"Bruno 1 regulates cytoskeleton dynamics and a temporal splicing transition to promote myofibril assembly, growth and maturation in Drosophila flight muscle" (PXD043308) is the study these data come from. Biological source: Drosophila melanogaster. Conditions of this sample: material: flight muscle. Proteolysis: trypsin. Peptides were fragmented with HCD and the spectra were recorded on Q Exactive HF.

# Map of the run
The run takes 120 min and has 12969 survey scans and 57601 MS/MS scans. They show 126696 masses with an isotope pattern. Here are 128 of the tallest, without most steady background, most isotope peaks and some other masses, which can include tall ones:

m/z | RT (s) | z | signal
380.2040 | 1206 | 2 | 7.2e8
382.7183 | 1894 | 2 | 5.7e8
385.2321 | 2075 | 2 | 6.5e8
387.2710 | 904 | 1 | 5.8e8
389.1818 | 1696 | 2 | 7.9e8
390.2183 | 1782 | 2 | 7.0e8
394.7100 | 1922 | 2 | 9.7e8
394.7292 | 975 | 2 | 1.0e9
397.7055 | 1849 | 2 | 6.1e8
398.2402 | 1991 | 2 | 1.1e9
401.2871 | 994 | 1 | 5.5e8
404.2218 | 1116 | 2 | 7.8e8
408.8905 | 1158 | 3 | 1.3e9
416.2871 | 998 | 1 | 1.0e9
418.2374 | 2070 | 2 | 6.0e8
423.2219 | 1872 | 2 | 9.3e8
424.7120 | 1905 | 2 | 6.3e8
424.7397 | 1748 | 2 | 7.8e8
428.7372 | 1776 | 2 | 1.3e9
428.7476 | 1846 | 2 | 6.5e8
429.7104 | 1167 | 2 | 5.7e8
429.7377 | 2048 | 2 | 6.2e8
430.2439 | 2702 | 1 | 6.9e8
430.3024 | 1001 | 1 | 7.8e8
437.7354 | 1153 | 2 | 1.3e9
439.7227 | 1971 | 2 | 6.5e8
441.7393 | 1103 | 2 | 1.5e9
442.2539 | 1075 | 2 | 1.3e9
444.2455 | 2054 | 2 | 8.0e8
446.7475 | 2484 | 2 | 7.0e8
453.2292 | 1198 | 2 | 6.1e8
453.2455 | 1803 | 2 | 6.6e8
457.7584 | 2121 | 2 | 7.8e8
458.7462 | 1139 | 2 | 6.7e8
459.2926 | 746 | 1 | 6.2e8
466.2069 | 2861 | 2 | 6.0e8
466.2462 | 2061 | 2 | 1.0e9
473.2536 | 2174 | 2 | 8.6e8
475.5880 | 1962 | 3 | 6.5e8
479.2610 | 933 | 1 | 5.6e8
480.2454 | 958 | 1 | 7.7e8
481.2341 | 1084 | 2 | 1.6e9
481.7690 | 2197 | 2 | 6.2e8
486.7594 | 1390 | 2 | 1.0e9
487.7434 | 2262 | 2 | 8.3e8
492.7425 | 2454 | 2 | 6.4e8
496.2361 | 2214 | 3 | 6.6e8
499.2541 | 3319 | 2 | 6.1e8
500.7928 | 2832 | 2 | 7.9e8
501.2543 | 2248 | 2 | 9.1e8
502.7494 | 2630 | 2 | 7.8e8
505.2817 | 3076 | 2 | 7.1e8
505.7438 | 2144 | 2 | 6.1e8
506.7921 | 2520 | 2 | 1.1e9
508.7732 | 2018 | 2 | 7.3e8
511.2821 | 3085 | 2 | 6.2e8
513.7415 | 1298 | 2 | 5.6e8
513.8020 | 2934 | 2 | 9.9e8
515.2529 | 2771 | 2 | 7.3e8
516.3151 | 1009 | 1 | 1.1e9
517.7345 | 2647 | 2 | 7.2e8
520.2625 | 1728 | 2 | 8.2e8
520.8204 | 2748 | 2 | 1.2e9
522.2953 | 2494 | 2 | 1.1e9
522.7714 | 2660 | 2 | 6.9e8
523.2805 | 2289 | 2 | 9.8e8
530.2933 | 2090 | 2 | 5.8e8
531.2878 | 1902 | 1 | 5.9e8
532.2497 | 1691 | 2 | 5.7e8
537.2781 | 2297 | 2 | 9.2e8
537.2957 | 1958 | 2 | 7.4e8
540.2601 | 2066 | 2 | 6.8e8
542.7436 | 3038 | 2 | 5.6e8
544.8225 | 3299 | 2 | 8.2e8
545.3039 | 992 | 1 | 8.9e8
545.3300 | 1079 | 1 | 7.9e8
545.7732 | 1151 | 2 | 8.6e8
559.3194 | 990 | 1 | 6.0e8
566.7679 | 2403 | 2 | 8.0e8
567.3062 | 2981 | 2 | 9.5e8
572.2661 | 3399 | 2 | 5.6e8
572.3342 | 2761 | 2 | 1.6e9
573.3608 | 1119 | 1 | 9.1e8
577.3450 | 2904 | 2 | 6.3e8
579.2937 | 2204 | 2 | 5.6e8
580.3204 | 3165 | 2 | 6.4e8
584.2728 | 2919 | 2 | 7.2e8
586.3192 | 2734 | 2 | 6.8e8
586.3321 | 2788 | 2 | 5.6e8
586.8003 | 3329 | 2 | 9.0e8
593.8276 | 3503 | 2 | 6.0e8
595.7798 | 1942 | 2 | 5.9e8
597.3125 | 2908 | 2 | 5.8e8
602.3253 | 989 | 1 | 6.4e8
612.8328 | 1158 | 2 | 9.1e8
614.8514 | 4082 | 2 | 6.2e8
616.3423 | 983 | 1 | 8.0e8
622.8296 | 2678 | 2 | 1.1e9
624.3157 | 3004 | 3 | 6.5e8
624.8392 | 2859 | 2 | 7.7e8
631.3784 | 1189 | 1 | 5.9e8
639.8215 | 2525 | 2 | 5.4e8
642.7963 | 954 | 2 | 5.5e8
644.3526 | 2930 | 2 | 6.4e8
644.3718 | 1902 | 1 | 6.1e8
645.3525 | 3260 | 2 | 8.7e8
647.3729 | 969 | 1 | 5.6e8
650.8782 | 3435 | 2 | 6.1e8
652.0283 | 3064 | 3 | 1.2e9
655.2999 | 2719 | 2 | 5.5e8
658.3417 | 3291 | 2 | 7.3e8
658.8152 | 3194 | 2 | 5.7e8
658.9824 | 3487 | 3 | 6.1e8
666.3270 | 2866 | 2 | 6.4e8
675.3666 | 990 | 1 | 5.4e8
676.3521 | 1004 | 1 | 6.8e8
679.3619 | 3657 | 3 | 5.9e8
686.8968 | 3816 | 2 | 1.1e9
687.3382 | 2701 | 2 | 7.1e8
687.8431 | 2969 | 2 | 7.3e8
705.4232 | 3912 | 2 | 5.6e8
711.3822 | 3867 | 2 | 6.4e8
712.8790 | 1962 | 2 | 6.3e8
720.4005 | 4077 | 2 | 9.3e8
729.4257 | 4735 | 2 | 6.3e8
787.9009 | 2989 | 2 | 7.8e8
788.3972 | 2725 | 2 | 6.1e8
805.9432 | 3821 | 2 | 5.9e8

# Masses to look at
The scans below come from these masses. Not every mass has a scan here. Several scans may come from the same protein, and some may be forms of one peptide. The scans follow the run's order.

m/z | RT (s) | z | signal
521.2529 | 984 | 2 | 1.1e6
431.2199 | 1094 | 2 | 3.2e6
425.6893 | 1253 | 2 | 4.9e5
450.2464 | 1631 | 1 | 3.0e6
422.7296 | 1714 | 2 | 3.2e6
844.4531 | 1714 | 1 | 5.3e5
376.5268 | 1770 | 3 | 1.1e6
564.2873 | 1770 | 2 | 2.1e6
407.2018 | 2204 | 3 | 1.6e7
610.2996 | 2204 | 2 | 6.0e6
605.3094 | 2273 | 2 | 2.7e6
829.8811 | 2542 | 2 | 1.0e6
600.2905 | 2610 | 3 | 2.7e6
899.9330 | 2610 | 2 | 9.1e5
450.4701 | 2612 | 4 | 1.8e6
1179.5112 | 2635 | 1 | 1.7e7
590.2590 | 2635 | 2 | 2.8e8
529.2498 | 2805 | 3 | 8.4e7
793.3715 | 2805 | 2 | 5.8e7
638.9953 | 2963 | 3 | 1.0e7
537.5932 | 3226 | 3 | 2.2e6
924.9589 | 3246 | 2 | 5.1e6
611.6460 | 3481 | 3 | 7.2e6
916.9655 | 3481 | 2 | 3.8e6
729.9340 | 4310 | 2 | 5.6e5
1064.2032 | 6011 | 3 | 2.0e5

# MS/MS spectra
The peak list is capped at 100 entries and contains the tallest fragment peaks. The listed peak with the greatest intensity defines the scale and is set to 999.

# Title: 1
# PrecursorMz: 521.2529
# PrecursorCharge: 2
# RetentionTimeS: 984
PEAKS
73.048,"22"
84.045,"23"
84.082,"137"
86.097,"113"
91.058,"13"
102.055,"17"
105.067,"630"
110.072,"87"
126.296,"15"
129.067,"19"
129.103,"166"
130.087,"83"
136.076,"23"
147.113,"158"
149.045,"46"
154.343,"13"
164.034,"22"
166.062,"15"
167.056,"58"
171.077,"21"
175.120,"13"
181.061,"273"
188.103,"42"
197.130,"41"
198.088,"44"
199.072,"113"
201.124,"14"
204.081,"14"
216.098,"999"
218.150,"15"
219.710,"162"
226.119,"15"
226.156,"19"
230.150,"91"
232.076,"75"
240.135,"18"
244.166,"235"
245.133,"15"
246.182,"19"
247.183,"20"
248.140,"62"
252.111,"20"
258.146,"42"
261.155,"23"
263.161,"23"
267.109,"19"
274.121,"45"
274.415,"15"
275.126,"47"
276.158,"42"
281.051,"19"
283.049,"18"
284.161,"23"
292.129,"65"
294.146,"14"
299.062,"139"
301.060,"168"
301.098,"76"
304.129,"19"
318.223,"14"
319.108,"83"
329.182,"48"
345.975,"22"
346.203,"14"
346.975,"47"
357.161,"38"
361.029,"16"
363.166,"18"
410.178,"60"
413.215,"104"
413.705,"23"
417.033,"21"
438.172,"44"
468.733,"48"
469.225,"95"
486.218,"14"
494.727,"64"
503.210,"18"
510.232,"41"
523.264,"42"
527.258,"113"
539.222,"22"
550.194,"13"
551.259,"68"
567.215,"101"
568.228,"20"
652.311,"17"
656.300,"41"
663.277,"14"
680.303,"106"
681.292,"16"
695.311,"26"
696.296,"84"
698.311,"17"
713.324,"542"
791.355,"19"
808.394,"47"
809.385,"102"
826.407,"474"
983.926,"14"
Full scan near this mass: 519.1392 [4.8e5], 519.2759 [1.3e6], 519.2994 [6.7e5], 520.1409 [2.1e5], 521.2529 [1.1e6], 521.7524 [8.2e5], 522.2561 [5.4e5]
ID: SQLGENHEK, near certain, 99%
Matched peaks: 84.045 [imm E-H2O]; 84.082 [imm K-NH3]; 86.097 [imm L/I]; 102.055 [imm E]; 110.072 [imm H]; 129.103 [y1-H2O]; 130.087 [y1-NH3]; 147.113 [y1]; 188.103 [a2]; 198.088 [b2-H2O]; 199.072 [b2-NH3]; 216.098 [b2]; 252.111 [NH internal]; 258.146 [y2-H2O]; 267.109 [HE internal]; 276.158 [y2]; 329.182 [b3]; 357.161 [y6++]; 413.215 [y3]; 413.705 [y7++]; 438.172 [GENH internal]; 468.733 [y8-H2O++]; 469.225 [y8-NH3++]; 510.232 [y4-NH3]; 527.258 [y4]; 656.300 [y5]; 695.311 [y6-H2O]; 696.296 [y6-NH3]; 713.324 [y6]; 808.394 [y7-H2O]; 809.385 [y7-NH3]; 826.407 [y7]

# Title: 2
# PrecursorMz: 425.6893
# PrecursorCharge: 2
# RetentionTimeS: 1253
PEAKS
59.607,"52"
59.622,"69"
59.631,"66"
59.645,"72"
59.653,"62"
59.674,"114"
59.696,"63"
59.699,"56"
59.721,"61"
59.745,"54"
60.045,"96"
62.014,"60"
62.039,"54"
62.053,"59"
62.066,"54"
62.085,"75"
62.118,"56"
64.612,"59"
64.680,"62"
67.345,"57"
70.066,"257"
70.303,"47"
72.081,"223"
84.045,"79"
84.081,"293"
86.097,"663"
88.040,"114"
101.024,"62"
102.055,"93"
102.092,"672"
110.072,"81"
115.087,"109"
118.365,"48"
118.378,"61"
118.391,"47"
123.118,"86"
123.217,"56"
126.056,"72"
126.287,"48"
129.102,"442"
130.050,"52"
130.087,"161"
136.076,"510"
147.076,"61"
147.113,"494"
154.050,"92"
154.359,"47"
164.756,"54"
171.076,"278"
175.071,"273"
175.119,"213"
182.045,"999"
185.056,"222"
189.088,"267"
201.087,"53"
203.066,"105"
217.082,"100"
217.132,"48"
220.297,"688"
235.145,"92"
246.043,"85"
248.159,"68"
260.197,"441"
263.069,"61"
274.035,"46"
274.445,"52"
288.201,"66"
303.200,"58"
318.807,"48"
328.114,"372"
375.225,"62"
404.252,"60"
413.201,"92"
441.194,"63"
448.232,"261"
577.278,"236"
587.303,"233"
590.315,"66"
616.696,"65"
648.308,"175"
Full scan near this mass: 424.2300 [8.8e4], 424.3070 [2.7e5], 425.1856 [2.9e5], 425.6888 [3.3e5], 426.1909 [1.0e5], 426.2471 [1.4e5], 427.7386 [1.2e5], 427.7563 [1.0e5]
ID: DSAEC[Carbamidomethyl]LR, near certain, 98%
Matched peaks: 60.045 [imm S]; 84.045 [imm E-H2O]; 86.097 [imm L/I]; 88.040 [a1]; 102.055 [imm E]; 175.071 [a2]; 175.119 [y1]; 185.056 [b2-H2O]; 203.066 [b2]; 288.201 [y2]; 448.232 [y3]; 577.278 [y4]; 648.308 [y5]

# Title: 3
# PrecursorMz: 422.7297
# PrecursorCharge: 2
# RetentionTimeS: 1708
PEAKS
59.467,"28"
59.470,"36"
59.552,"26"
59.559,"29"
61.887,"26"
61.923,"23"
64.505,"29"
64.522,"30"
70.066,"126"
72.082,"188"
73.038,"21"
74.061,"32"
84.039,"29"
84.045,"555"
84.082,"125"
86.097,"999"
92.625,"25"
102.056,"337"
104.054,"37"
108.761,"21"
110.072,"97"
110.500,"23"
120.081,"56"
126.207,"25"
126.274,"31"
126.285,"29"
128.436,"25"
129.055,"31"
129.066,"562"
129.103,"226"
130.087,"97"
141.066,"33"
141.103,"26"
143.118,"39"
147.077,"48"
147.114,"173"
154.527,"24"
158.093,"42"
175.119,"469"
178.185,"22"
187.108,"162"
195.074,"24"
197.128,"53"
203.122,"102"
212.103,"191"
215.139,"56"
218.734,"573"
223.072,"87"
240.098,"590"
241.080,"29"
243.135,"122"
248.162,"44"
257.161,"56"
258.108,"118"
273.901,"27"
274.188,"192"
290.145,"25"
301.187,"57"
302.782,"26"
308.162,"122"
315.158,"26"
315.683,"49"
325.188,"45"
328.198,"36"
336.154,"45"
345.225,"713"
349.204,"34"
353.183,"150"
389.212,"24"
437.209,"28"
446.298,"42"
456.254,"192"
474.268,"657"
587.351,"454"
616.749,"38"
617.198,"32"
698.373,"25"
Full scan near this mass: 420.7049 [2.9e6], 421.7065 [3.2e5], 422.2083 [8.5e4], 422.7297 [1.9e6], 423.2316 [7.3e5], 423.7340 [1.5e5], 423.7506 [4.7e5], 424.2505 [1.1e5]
ID: QELEAVR, near certain, 99%
Matched peaks: 72.082 [imm V]; 84.045 [imm E-H2O]; 86.097 [imm L/I]; 102.056 [imm E]; 158.093 [y1-NH3]; 175.119 [y1]; 215.139 [EL-CO internal]; 240.098 [b2-H2O]; 241.080 [b2-NH3]; 243.135 [EL internal]; 257.161 [y2-NH3]; 258.108 [b2]; 274.188 [y2]; 328.198 [y3-NH3]; 345.225 [y3]; 353.183 [b3-H2O]; 456.254 [y4-H2O]; 474.268 [y4]; 587.351 [y5]

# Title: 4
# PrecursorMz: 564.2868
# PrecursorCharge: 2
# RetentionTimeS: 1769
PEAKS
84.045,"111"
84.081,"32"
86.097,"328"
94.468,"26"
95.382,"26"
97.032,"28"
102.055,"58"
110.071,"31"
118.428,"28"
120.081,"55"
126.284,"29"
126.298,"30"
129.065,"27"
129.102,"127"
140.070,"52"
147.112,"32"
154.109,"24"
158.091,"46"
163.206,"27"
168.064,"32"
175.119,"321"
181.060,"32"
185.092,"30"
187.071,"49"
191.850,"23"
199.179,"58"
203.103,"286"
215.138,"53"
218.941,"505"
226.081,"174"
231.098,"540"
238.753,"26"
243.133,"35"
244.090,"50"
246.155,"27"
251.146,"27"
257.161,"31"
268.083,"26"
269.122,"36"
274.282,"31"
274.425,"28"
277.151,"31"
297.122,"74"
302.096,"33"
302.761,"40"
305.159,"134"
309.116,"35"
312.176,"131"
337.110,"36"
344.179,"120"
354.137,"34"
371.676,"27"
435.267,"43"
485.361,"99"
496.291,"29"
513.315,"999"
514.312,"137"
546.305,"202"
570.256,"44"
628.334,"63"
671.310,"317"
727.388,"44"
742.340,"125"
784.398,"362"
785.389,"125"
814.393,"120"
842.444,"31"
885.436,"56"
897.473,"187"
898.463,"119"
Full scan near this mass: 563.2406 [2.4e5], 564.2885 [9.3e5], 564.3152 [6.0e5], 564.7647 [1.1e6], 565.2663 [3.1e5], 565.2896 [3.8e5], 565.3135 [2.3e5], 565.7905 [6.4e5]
ID: TEILTEEHR, near certain, 99%
Matched peaks: 84.045 [imm E-H2O]; 86.097 [imm L/I]; 102.055 [imm E]; 110.071 [imm H]; 158.091 [y1-NH3]; 175.119 [y1]; 203.103 [a2]; 231.098 [b2]; 312.176 [y2]; 344.179 [b3]; 570.256 [y4]; 671.310 [y5]; 784.398 [y6]; 897.473 [y7]

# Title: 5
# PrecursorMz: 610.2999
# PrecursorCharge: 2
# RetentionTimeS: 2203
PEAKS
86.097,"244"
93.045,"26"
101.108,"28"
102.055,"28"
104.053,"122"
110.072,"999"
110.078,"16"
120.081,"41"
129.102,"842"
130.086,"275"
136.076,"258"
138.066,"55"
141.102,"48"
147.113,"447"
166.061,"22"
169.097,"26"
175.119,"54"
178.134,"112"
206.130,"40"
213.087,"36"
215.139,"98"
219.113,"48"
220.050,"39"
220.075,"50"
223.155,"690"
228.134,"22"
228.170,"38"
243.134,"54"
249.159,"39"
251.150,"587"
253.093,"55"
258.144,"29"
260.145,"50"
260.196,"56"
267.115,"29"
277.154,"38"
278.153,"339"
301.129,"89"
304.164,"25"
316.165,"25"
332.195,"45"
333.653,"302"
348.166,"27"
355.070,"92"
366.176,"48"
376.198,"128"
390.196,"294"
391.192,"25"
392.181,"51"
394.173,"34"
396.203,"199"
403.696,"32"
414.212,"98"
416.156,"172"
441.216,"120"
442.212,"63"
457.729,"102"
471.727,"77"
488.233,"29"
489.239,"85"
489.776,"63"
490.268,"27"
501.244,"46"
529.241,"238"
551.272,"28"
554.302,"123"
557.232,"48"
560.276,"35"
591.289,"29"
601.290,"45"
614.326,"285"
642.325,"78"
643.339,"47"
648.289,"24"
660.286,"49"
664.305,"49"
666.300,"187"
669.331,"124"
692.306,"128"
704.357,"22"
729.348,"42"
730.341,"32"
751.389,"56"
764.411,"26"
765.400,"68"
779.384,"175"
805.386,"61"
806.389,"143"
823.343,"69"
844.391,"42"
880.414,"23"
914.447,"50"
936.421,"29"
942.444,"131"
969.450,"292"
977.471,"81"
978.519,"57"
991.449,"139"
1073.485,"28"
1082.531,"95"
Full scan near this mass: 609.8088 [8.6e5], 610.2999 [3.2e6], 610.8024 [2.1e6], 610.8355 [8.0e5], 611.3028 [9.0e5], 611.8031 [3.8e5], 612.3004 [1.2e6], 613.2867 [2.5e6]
ID: HLYHDLYMK, near certain, 99%
Matched peaks: 86.097 [imm L/I]; 101.108 [imm K]; 104.053 [imm M]; 110.072 [imm H]; 129.102 [y1-H2O]; 130.086 [y1-NH3]; 136.076 [imm Y]; 147.113 [y1]; 223.155 [a2]; 249.159 [LY-CO internal]; 251.150 [b2]; 253.093 [HD internal]; 260.145 [y2-H2O]; 277.154 [LY internal]; 278.153 [y2]; 301.129 [YH internal]; 333.653 [b5++]; 366.176 [HDL internal]; 390.196 [b6++]; 392.181 [DLY internal]; 396.203 [b3-H2O]; 403.696 [y6++]; 414.212 [b3]; 416.156 [YHD internal]; 441.216 [y3]; 471.727 [b7++]; 529.241 [LYHD internal]; 551.272 [b4]; 554.302 [y4]; 601.290 [p-H2O++]; 648.289 [b5-H2O]; 666.300 [b5]; 669.331 [y5]; 751.389 [a6]; 779.384 [b6]; 806.389 [y6]; 914.447 [a7]; 942.444 [b7]; 969.450 [y7]; 1073.485 [b8]; 1082.531 [y8]

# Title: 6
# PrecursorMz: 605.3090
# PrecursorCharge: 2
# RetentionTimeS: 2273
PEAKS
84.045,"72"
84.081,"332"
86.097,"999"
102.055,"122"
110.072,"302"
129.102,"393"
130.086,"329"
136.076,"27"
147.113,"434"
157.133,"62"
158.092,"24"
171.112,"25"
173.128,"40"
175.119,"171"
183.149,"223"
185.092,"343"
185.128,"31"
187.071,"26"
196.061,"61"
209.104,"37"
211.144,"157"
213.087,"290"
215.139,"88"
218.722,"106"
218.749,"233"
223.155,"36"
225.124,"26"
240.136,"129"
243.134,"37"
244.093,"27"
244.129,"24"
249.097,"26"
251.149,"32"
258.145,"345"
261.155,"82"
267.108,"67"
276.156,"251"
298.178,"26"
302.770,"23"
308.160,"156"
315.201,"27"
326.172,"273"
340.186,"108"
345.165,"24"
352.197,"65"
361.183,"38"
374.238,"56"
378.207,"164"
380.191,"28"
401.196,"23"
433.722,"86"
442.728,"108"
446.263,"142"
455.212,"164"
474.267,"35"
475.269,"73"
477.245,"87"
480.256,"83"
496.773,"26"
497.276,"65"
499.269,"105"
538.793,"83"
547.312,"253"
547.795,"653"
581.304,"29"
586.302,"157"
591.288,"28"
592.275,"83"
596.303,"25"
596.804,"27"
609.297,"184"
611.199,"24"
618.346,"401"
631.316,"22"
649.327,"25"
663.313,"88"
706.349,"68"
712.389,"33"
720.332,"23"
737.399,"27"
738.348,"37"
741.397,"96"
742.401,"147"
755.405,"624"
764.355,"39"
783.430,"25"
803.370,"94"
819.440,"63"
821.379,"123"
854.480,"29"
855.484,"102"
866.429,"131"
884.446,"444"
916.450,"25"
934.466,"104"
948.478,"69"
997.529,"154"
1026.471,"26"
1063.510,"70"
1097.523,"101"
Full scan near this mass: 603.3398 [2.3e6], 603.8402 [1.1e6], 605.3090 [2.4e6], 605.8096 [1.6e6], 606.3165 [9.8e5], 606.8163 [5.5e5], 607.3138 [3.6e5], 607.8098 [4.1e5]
ID: DPLEHATGIEK, near certain, 99%
Matched peaks: 84.045 [imm E-H2O]; 84.081 [imm K-NH3]; 86.097 [imm L/I]; 102.055 [imm E]; 110.072 [imm H]; 129.102 [y1-H2O]; 130.086 [y1-NH3]; 147.113 [y1]; 171.112 [GI internal]; 183.149 [PL-CO internal]; 185.092 [a2]; 209.104 [HA internal]; 211.144 [PL internal]; 213.087 [b2]; 215.139 [LE-CO internal]; 225.124 [LE-H2O internal]; 243.134 [LE internal]; 249.097 [EH-H2O internal]; 258.145 [y2-H2O]; 267.108 [EH internal]; 276.156 [y2]; 298.178 [a3]; 308.160 [b3-H2O]; 326.172 [b3]; 340.186 [PLE internal]; 378.207 [y7++]; 380.191 [LEH internal]; 433.722 [y8-H2O++]; 442.728 [y8++]; 446.263 [y4]; 455.212 [b4]; 477.245 [PLEH internal]; 499.269 [y9++]; 538.793 [y10-H2O++]; 547.312 [y5]; 547.795 [y10++]; 592.275 [b5]; 596.303 [p-H2O++]; 596.804 [p-NH3++]; 618.346 [y6]; 649.327 [PLEHAT internal]; 663.313 [b6]; 737.399 [y7-H2O]; 755.405 [y7]; 764.355 [b7]; 803.370 [b8-H2O]; 821.379 [b8]; 866.429 [y8-H2O]; 884.446 [y8]; 916.450 [b9-H2O]; 934.466 [b9]; 997.529 [y9]; 1063.510 [b10]

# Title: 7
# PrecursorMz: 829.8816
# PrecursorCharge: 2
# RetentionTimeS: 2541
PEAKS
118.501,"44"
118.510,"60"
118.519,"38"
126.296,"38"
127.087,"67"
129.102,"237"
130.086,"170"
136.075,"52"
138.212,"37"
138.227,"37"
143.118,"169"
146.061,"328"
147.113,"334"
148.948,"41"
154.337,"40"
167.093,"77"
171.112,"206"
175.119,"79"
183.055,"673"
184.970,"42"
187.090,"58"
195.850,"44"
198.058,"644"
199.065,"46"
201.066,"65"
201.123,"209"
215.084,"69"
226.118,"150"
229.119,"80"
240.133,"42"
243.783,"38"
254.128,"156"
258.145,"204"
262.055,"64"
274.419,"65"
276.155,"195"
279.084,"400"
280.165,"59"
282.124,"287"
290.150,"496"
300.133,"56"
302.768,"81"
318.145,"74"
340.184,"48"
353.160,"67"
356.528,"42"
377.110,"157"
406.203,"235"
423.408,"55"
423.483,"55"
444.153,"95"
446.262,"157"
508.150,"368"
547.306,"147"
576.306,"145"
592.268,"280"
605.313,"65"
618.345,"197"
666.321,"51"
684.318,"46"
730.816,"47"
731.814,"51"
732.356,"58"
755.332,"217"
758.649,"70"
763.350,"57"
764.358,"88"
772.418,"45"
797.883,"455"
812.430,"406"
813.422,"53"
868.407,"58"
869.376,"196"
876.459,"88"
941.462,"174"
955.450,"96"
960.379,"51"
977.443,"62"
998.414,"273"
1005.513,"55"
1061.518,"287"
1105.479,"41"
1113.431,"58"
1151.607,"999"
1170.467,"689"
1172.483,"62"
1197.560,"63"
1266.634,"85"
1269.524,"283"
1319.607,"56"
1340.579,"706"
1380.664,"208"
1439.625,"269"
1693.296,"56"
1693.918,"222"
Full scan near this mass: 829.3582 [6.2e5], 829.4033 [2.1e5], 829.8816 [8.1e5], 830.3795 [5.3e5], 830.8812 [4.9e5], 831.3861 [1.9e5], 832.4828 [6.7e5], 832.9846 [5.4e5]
Compared with scan 6, the neutral mass is about 449.15 Da heavier. Shared peaks include scan 6's y1, y2, y4, y5 and y6.
ID: MM[Oxidation]NDPLEH[Carbamidomethyl]ATGIEK, likely, 75%
Matched peaks: 129.102 [y1-H2O]; 130.086 [y1-NH3]; 147.113 [y1]; 215.084 [b2-CH4SO]; 258.145 [y2-H2O]; 276.155 [y2]; 279.084 [b2]; 340.184 [PLE internal]; 377.110 [M[Oxidation]ND internal]; 444.153 [b4-CH4SO]; 446.262 [y4]; 508.150 [b4]; 547.306 [y5]; 576.306 [y10++]; 618.345 [y6]; 732.356 [y13-CH4SO++]; 764.358 [y13++]; 797.883 [p-CH4SO++]; 812.430 [y7]; 941.462 [y8]; 1151.607 [y10]; 1266.634 [y11]; 1319.607 [b12-CH4SO]; 1380.664 [y12]

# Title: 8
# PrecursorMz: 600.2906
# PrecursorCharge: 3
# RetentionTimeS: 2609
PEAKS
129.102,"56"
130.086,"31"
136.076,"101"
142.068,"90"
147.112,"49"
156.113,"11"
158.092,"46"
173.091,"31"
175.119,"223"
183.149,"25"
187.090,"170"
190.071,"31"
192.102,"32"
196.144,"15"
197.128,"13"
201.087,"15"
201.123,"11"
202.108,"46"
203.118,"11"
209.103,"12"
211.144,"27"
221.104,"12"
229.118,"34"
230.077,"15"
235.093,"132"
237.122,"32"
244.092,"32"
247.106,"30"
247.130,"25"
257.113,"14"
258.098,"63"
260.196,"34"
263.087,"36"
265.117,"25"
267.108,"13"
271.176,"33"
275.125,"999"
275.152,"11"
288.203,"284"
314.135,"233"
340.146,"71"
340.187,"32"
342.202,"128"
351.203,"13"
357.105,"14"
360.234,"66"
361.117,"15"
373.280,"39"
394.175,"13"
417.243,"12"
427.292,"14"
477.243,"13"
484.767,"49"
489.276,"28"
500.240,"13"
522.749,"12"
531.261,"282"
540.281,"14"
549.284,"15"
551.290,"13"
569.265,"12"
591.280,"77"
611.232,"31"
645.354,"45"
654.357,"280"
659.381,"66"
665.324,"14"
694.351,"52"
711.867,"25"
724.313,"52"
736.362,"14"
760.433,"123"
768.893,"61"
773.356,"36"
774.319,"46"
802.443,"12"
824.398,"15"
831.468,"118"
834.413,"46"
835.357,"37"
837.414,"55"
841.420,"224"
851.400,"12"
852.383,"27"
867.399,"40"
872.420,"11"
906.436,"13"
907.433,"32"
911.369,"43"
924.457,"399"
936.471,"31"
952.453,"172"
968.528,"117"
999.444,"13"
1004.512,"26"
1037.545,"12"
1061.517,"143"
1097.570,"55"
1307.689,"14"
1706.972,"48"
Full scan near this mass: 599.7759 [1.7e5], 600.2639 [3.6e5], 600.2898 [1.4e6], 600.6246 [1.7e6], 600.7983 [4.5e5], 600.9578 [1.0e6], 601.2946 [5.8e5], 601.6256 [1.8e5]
ID: MMNDPLEHATGIEK[Carbamidomethyl]R, very likely, 90%
Matched peaks: 158.092 [y1-NH3]; 175.119 [y1]; 235.093 [a2]; 263.087 [b2]; 340.187 [PLE internal]; 360.234 [y2]; 361.117 [MND internal]; 477.243 [PLEH internal]; 484.767 [y8++]; 489.276 [y3]; 540.281 [y9-H2O++]; 549.284 [y9++]; 645.354 [y11-H2O++]; 654.357 [y11++]; 659.381 [y5]; 711.867 [y12++]; 760.433 [y6]; 768.893 [y13++]; 831.468 [y7]; 834.413 [y14++]; 968.528 [y8]; 1097.570 [y9]; 1307.689 [y11]

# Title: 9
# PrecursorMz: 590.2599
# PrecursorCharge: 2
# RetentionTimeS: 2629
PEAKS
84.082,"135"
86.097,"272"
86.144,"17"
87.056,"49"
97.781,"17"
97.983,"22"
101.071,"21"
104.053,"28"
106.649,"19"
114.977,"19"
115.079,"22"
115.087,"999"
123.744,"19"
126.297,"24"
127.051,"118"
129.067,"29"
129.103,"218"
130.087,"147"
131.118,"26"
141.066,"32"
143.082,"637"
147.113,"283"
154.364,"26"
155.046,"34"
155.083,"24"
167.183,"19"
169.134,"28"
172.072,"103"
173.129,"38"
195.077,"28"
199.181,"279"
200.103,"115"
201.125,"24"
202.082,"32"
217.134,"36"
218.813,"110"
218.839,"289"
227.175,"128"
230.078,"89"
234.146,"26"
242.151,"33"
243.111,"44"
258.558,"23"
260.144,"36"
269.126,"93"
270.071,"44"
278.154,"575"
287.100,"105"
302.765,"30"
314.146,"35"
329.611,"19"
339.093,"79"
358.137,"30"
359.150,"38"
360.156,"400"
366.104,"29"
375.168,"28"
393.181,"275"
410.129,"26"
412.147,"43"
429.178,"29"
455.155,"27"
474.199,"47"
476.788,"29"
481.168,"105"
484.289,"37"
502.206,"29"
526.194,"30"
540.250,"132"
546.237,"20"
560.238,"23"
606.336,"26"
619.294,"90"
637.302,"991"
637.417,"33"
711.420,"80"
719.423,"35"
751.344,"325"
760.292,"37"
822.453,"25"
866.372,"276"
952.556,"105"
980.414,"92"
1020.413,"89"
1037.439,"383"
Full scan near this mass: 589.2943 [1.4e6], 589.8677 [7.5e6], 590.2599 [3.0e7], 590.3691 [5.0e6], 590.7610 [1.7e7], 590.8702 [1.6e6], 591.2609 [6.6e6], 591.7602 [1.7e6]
ID: AAGNDNPFDMK, near certain, 99%
Matched peaks: 84.082 [imm K-NH3]; 87.056 [imm N]; 101.071 [AG-CO internal]; 104.053 [imm M]; 115.087 [a2]; 129.067 [AG internal]; 129.103 [y1-H2O]; 130.087 [y1-NH3]; 143.082 [b2]; 147.113 [y1]; 172.072 [GN internal]; 200.103 [b3]; 202.082 [ND-CO internal]; 230.078 [ND internal]; 243.111 [AGN internal]; 260.144 [y2-H2O]; 278.154 [y2]; 287.100 [GND internal]; 314.146 [b4]; 358.137 [AGND internal]; 360.156 [PFD internal]; 375.168 [y3-H2O]; 393.181 [y3]; 412.147 [b5-NH3]; 429.178 [b5]; 474.199 [DNPF internal]; 526.194 [b6-NH3]; 540.250 [y4]; 619.294 [y5-H2O]; 637.302 [y5]; 751.344 [y6]; 866.372 [y7]; 980.414 [y8]; 1020.413 [y9-NH3]; 1037.439 [y9]

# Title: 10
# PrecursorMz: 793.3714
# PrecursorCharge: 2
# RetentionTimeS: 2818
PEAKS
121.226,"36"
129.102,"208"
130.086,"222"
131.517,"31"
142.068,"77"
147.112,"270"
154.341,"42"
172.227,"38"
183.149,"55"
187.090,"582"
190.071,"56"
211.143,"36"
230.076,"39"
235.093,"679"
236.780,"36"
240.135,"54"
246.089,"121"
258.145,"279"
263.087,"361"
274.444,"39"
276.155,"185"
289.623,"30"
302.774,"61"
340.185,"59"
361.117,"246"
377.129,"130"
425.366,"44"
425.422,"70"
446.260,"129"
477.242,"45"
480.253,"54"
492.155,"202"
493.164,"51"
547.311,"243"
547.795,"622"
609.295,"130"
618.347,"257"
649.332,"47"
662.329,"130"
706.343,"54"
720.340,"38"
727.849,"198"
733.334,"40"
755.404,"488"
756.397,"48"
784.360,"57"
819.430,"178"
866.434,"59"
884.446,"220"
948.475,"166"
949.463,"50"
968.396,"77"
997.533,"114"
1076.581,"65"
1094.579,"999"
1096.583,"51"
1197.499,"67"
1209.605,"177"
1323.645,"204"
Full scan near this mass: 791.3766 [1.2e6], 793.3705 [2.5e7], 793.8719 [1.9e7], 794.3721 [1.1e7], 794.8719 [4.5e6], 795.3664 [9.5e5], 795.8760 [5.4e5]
Compared with scan 8, this peptide measures about 213.12 Da lighter. Recurring here: scan 8's b2. Moved by the same mass: scan 8's y2 to 147.112 (y1 here), y3 to 276.155 (y2 here), y5 to 446.260 (y4 here), y6 to 547.311 (y5 here), y7 to 618.347 (y6 here).
ID: MMNDPLEHATGIEK, near certain, 99%
Matched peaks: 129.102 [y1-H2O]; 130.086 [y1-NH3]; 147.112 [y1]; 183.149 [PL-CO internal]; 211.143 [PL internal]; 230.076 [ND internal]; 235.093 [a2]; 246.089 [MN internal]; 258.145 [y2-H2O]; 263.087 [b2]; 276.155 [y2]; 340.185 [PLE internal]; 361.117 [MND internal]; 377.129 [b3]; 446.260 [y4]; 477.242 [PLEH internal]; 492.155 [b4]; 547.311 [y5]; 547.795 [y10++]; 618.347 [y6]; 649.332 [PLEHAT internal]; 662.329 [y12++]; 727.849 [y13++]; 755.404 [y7]; 784.360 [p-H2O++]; 866.434 [y8-H2O]; 884.446 [y8]; 968.396 [b8]; 997.533 [y9]; 1076.581 [y10-H2O]; 1094.579 [y10]; 1197.499 [b11]; 1209.605 [y11]; 1323.645 [y12]

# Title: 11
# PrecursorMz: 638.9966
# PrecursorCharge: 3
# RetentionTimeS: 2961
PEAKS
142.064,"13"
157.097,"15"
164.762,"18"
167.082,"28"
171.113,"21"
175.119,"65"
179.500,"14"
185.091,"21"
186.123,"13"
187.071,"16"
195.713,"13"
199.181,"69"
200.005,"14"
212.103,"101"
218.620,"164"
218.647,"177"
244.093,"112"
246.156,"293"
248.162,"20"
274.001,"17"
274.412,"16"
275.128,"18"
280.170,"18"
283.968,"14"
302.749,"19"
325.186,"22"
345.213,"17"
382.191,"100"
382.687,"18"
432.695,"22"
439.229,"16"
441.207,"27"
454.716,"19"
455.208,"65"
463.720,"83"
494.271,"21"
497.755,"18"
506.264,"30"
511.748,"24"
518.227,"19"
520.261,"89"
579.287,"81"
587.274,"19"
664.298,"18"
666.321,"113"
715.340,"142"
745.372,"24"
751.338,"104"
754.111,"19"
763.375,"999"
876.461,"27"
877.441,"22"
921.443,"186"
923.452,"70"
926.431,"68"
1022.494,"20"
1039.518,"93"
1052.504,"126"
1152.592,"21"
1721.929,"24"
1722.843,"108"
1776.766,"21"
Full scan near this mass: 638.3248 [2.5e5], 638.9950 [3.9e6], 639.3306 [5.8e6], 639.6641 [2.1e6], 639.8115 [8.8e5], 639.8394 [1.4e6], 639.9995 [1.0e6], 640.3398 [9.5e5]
ID: GAGTK[Carbamidomethyl]ENPNLIPSAFDAR, long shot, 25% or [Carbamidomethyl]-GAGTKENPNLIPSAFDAR, long shot, 10%
Matched peaks for the leading candidate: 157.097 [PS-CO internal]; 167.082 [PS-H2O internal]; 175.119 [y1]; 185.091 [PS internal]; 187.071 [DA internal]; 212.103 [NP internal]; 244.093 [EN internal]; 246.156 [y2]; 325.186 [PNL internal]; 382.191 [y7++]; 439.229 [NPNL internal]; 454.716 [b9-H2O++]; 455.208 [b9-NH3++]; 463.720 [b9++]; 511.748 [b10-NH3++]; 518.227 [PSAFD internal]; 520.261 [b10++]; 579.287 [y5]; 666.321 [y6]; 715.340 [b7]; 763.375 [y7]; 876.461 [y8]; 926.431 [b9]; 1022.494 [b10-NH3]; 1039.518 [b10]; 1152.592 [b11]; 1722.843 [b17-H2O]

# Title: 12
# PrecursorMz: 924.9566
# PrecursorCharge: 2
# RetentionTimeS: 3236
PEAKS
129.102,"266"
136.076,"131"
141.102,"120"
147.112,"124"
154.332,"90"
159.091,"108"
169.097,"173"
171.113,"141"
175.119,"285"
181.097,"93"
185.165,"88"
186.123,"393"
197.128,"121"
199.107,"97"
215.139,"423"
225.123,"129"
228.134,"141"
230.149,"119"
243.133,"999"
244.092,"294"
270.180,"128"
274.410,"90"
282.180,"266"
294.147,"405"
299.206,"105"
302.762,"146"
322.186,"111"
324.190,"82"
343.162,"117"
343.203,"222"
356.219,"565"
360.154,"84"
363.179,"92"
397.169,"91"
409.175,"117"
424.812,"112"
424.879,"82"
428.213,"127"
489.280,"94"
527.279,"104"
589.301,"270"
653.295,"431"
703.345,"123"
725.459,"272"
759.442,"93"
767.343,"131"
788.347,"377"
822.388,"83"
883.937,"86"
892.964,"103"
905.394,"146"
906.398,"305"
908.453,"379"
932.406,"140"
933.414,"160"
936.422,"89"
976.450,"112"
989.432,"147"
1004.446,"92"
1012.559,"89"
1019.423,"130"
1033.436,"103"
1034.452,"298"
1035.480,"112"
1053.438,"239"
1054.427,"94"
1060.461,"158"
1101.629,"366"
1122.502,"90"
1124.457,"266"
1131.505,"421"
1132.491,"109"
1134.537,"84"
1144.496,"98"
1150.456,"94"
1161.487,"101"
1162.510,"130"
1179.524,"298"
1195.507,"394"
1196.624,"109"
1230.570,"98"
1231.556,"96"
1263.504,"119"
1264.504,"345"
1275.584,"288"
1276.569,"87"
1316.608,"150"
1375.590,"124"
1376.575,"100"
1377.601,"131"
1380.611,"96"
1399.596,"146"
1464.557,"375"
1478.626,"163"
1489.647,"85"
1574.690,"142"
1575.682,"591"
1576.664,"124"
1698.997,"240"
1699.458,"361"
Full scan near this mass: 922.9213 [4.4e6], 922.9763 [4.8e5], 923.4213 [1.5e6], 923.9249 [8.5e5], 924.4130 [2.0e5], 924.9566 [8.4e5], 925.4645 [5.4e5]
ID: ELLLK[Carbamidomethyl]AAGNDNPFDM[Oxidation]K, very likely, 90%
Matched peaks: 129.102 [y1-H2O]; 147.112 [y1]; 215.139 [a2]; 225.123 [b2-H2O]; 230.149 [y2-CH4SO]; 243.133 [b2]; 294.147 [y2]; 356.219 [b3]; 360.154 [PFD internal]; 409.175 [y3]; 589.301 [y5-CH4SO]; 653.295 [y5]; 703.345 [y6-CH4SO]; 725.459 [b6]; 767.343 [y6]; 892.964 [p-CH4SO++]; 932.406 [y8-CH4SO]; 933.414 [y8-CH4SO 13C]; 989.432 [y9-CH4SO]; 1053.438 [y9]; 1060.461 [y10-CH4SO]; 1124.457 [y10]; 1131.505 [y11-CH4SO]; 1195.507 [y11]; 1196.624 [b11]; 1380.611 [y12]

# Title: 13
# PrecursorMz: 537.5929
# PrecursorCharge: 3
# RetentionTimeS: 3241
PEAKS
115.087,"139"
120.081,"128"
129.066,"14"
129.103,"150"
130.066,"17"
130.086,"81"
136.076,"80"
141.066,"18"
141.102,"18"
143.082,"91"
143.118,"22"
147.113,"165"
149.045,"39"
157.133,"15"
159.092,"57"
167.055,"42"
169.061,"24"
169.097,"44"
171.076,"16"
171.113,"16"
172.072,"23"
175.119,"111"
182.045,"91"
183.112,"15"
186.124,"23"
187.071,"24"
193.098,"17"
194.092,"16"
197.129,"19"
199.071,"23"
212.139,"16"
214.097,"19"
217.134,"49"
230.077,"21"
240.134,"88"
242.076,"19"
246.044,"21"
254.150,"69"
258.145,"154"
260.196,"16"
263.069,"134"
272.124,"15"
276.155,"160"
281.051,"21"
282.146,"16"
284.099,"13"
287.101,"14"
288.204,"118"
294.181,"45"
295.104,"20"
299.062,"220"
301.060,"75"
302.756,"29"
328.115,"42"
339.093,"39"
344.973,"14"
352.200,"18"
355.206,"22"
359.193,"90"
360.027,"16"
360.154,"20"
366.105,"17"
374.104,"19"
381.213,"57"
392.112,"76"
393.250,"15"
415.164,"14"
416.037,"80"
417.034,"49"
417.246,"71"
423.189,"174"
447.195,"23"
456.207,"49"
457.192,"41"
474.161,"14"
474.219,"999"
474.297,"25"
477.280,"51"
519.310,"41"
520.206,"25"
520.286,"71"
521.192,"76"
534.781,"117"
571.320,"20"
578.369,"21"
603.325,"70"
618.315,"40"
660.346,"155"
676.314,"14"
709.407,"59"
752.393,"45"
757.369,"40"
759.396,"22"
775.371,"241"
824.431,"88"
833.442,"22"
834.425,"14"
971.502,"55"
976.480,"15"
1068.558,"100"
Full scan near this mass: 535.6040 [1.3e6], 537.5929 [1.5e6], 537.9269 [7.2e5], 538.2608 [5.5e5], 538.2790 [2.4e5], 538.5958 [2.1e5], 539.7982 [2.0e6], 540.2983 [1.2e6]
Relative to scan 9, the neutral mass is about 431.25 Da heavier. Shared peaks include that scan's b2 and y1. Shifted by that mass: scan 9's y2 to 709.407 (y5 here), y3 to 824.431 (y6 here), y4 to 971.502 (y7 here), y5 to 1068.558 (y8 here).
ID: AAGNDNPFDMK[Carbamidomethyl]VFK, likely, 75%
Matched peaks: 115.087 [a2]; 120.081 [imm F]; 129.103 [y1-H2O]; 130.086 [y1-NH3]; 143.082 [b2]; 147.113 [y1]; 197.129 [y3++]; 294.181 [y2]; 355.206 [y5++]; 393.250 [y3]; 534.781 [y8++]; 578.369 [y4]; 709.407 [y5]; 824.431 [y6]; 971.502 [y7]; 1068.558 [y8]

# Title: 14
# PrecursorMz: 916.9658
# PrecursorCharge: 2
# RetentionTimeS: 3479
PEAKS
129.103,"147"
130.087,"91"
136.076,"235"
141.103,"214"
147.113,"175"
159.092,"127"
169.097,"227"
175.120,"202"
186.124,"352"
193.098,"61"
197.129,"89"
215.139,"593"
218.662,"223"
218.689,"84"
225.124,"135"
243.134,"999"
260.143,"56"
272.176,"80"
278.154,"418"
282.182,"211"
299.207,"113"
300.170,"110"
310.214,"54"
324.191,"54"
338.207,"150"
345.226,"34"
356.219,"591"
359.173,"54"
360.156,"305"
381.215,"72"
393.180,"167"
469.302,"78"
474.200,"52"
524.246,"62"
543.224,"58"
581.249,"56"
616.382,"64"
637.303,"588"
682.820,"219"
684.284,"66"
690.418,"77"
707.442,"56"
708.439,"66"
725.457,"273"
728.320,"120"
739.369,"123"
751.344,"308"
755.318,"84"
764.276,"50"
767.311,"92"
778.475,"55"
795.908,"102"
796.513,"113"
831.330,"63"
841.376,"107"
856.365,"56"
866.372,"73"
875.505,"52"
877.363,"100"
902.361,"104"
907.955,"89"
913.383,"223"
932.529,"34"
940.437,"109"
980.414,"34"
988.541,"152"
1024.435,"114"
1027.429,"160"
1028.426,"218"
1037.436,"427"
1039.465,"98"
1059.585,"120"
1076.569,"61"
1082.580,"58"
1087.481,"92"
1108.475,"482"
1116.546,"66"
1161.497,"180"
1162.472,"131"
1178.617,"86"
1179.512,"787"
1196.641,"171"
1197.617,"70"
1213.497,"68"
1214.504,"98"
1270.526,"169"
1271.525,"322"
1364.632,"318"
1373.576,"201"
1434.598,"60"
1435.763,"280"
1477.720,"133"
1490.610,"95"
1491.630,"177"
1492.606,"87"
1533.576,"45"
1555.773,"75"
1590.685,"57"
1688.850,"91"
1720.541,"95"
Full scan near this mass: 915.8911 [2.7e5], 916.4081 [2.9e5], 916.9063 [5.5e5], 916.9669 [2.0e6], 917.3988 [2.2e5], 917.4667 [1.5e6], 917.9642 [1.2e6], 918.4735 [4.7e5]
Compared with scan 12, this peptide measures about 15.98 Da lighter. The peaks in common include scan 12's b2, b3, b6, b11 and y1. Moved by the same mass: scan 12's y5 to 637.303, y6 to 751.344, y9 to 1037.436, y10 to 1108.475, y11 to 1179.512.
ID: ELLLK[Carbamidomethyl]AAGNDNPFDMK, very likely, 90%
Matched peaks: 129.103 [y1-H2O]; 130.087 [y1-NH3]; 147.113 [y1]; 215.139 [a2]; 225.124 [b2-H2O]; 243.134 [b2]; 260.143 [y2-H2O]; 278.154 [y2]; 299.207 [LK[Carbamidomethyl] internal]; 338.207 [b3-H2O]; 356.219 [b3]; 359.173 [NPF internal]; 360.156 [PFD internal]; 393.180 [y3]; 469.302 [b4]; 474.200 [DNPF internal]; 581.249 [y11-H2O++]; 637.303 [y5]; 682.820 [y12++]; 707.442 [b6-H2O]; 725.457 [b6]; 739.369 [y13++]; 751.344 [y6]; 778.475 [b7-H2O]; 795.908 [y14++]; 866.372 [y7]; 907.955 [p-H2O++]; 980.414 [y8]; 1037.436 [y9]; 1082.580 [b10]; 1108.475 [y10]; 1161.497 [y11-H2O]; 1178.617 [b11-H2O]; 1179.512 [y11]; 1196.641 [b11]; 1364.632 [y12]; 1477.720 [y13]; 1555.773 [b14]

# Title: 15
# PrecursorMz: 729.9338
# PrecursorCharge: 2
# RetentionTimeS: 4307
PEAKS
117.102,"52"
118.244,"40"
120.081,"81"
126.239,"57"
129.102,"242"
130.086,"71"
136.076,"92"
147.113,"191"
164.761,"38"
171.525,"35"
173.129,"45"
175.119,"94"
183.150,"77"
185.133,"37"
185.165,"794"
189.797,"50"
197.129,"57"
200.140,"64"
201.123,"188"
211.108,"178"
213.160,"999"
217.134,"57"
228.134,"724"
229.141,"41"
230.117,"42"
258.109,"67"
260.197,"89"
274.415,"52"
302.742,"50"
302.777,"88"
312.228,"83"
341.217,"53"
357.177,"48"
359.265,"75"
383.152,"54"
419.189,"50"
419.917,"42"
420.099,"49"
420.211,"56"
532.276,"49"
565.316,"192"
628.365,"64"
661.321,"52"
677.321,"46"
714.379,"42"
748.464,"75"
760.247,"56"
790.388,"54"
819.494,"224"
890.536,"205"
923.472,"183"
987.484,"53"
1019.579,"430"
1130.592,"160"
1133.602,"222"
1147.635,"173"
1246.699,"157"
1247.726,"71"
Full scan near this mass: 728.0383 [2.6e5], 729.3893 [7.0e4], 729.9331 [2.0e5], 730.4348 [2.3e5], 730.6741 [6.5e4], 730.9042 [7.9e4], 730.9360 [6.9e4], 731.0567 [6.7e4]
ID: VLVQEAAEFLVLK, near certain, 99%
Matched peaks: 120.081 [imm F]; 129.102 [y1-H2O]; 130.086 [y1-NH3]; 147.113 [y1]; 185.165 [a2]; 200.140 [VQ-CO internal]; 213.160 [b2]; 228.134 [VQ internal]; 258.109 [QE internal]; 260.197 [y2]; 312.228 [b3]; 341.217 [LVQ internal]; 357.177 [VQE internal]; 359.265 [y3]; 419.189 [AAEF internal]; 565.316 [y10-H2O++]; 748.464 [y6]; 819.494 [y7]; 890.536 [y8]; 1019.579 [y9]; 1147.635 [y10]; 1246.699 [y11]

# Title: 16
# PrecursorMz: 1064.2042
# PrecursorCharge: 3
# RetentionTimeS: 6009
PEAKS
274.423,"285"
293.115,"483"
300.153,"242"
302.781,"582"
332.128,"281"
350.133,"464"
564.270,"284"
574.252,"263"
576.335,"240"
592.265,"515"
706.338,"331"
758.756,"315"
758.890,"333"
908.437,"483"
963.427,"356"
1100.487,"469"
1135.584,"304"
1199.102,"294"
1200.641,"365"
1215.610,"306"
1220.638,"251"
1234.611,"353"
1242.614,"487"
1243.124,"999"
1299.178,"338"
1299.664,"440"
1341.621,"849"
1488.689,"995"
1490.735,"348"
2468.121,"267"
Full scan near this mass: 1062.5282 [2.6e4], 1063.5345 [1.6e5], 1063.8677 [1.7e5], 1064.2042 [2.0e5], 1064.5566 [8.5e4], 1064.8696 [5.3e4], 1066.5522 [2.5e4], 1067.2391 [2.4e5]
ID: EGYELISGALNLLNNVFGALHQENGSC[Carbamidomethyl]LR as its M+2 isotope, very likely, 90%
Matched peaks: 332.128 [b3-H2O]; 350.133 [b3]; 574.252 [b5-H2O]; 592.265 [b5]; 706.338 [y6]; 908.437 [y16++]; 963.427 [y8]; 1100.487 [y9]; 1199.102 [y22++]; 1242.614 [y23++]; 1243.124 [y23++ 13C]; 1299.178 [b24++]; 1341.621 [y12]; 1488.689 [y13]

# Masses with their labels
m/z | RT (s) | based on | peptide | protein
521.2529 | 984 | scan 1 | SQLGENHEK | clu
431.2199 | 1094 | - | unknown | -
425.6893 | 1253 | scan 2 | DSAEC[Carbamidomethyl]LR | clu
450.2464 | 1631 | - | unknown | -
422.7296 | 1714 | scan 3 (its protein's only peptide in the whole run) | QELEAVR | GH07340p (Q9VWL4) (rests on one peptide)
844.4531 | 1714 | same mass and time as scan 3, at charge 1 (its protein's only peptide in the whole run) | QELEAVR | GH07340p (Q9VWL4) (rests on one peptide)
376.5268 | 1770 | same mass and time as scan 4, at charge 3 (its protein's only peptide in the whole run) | TEILTEEHR | mtd (rests on one peptide)
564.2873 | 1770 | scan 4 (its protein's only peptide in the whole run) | TEILTEEHR | mtd (rests on one peptide)
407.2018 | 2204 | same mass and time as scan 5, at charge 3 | HLYHDLYMK | RpL19
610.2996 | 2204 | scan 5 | HLYHDLYMK | RpL19
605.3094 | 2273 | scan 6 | DPLEHATGIEK | COX5B
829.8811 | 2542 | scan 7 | MM[Oxidation]NDPLEH[Carbamidomethyl]ATGIEK (uncertain) | COX5B, if the peptide is right
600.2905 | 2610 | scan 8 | MMNDPLEHATGIEK[Carbamidomethyl]R | COX5B
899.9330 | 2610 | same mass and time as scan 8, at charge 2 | MMNDPLEHATGIEK[Carbamidomethyl]R | COX5B
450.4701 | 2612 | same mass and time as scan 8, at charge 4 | MMNDPLEHATGIEK[Carbamidomethyl]R | COX5B
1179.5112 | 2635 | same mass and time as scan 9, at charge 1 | AAGNDNPFDMK | COX5B
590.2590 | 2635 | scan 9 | AAGNDNPFDMK | COX5B
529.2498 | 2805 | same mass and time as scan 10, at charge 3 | MMNDPLEHATGIEK | COX5B
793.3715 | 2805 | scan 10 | MMNDPLEHATGIEK | COX5B
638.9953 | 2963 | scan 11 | GAGTK[Carbamidomethyl]ENPNLIPSAFDAR (only a guess) | COX5B, if the peptide is right
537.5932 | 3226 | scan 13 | AAGNDNPFDMK[Carbamidomethyl]VFK (uncertain) | COX5B, if the peptide is right
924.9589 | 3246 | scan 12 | ELLLK[Carbamidomethyl]AAGNDNPFDM[Oxidation]K | COX5B
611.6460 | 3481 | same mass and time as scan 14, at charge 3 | ELLLK[Carbamidomethyl]AAGNDNPFDMK | COX5B
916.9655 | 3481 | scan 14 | ELLLK[Carbamidomethyl]AAGNDNPFDMK | COX5B
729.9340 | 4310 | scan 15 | VLVQEAAEFLVLK | clu
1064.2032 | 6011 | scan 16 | EGYELISGALNLLNNVFGALHQENGSC[Carbamidomethyl]LR as its M+2 isotope | clu

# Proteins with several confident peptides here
- Scans 1, 2, 15 and 16: 4 peptides of Protein clueless (clu, A1ZAB5). These scans cover residues 845-857, 1121-1149, 1303-1311 and 1314-1320 of its 1448 residues.
- Scans 6, 8, 9, 10, 12 and 14: 5 peptides of RH49324p (COX5B, Q86NN8). These scans cover residues 62-92 of its 154 residues. Scans 7, 11 and 13 may belong here too.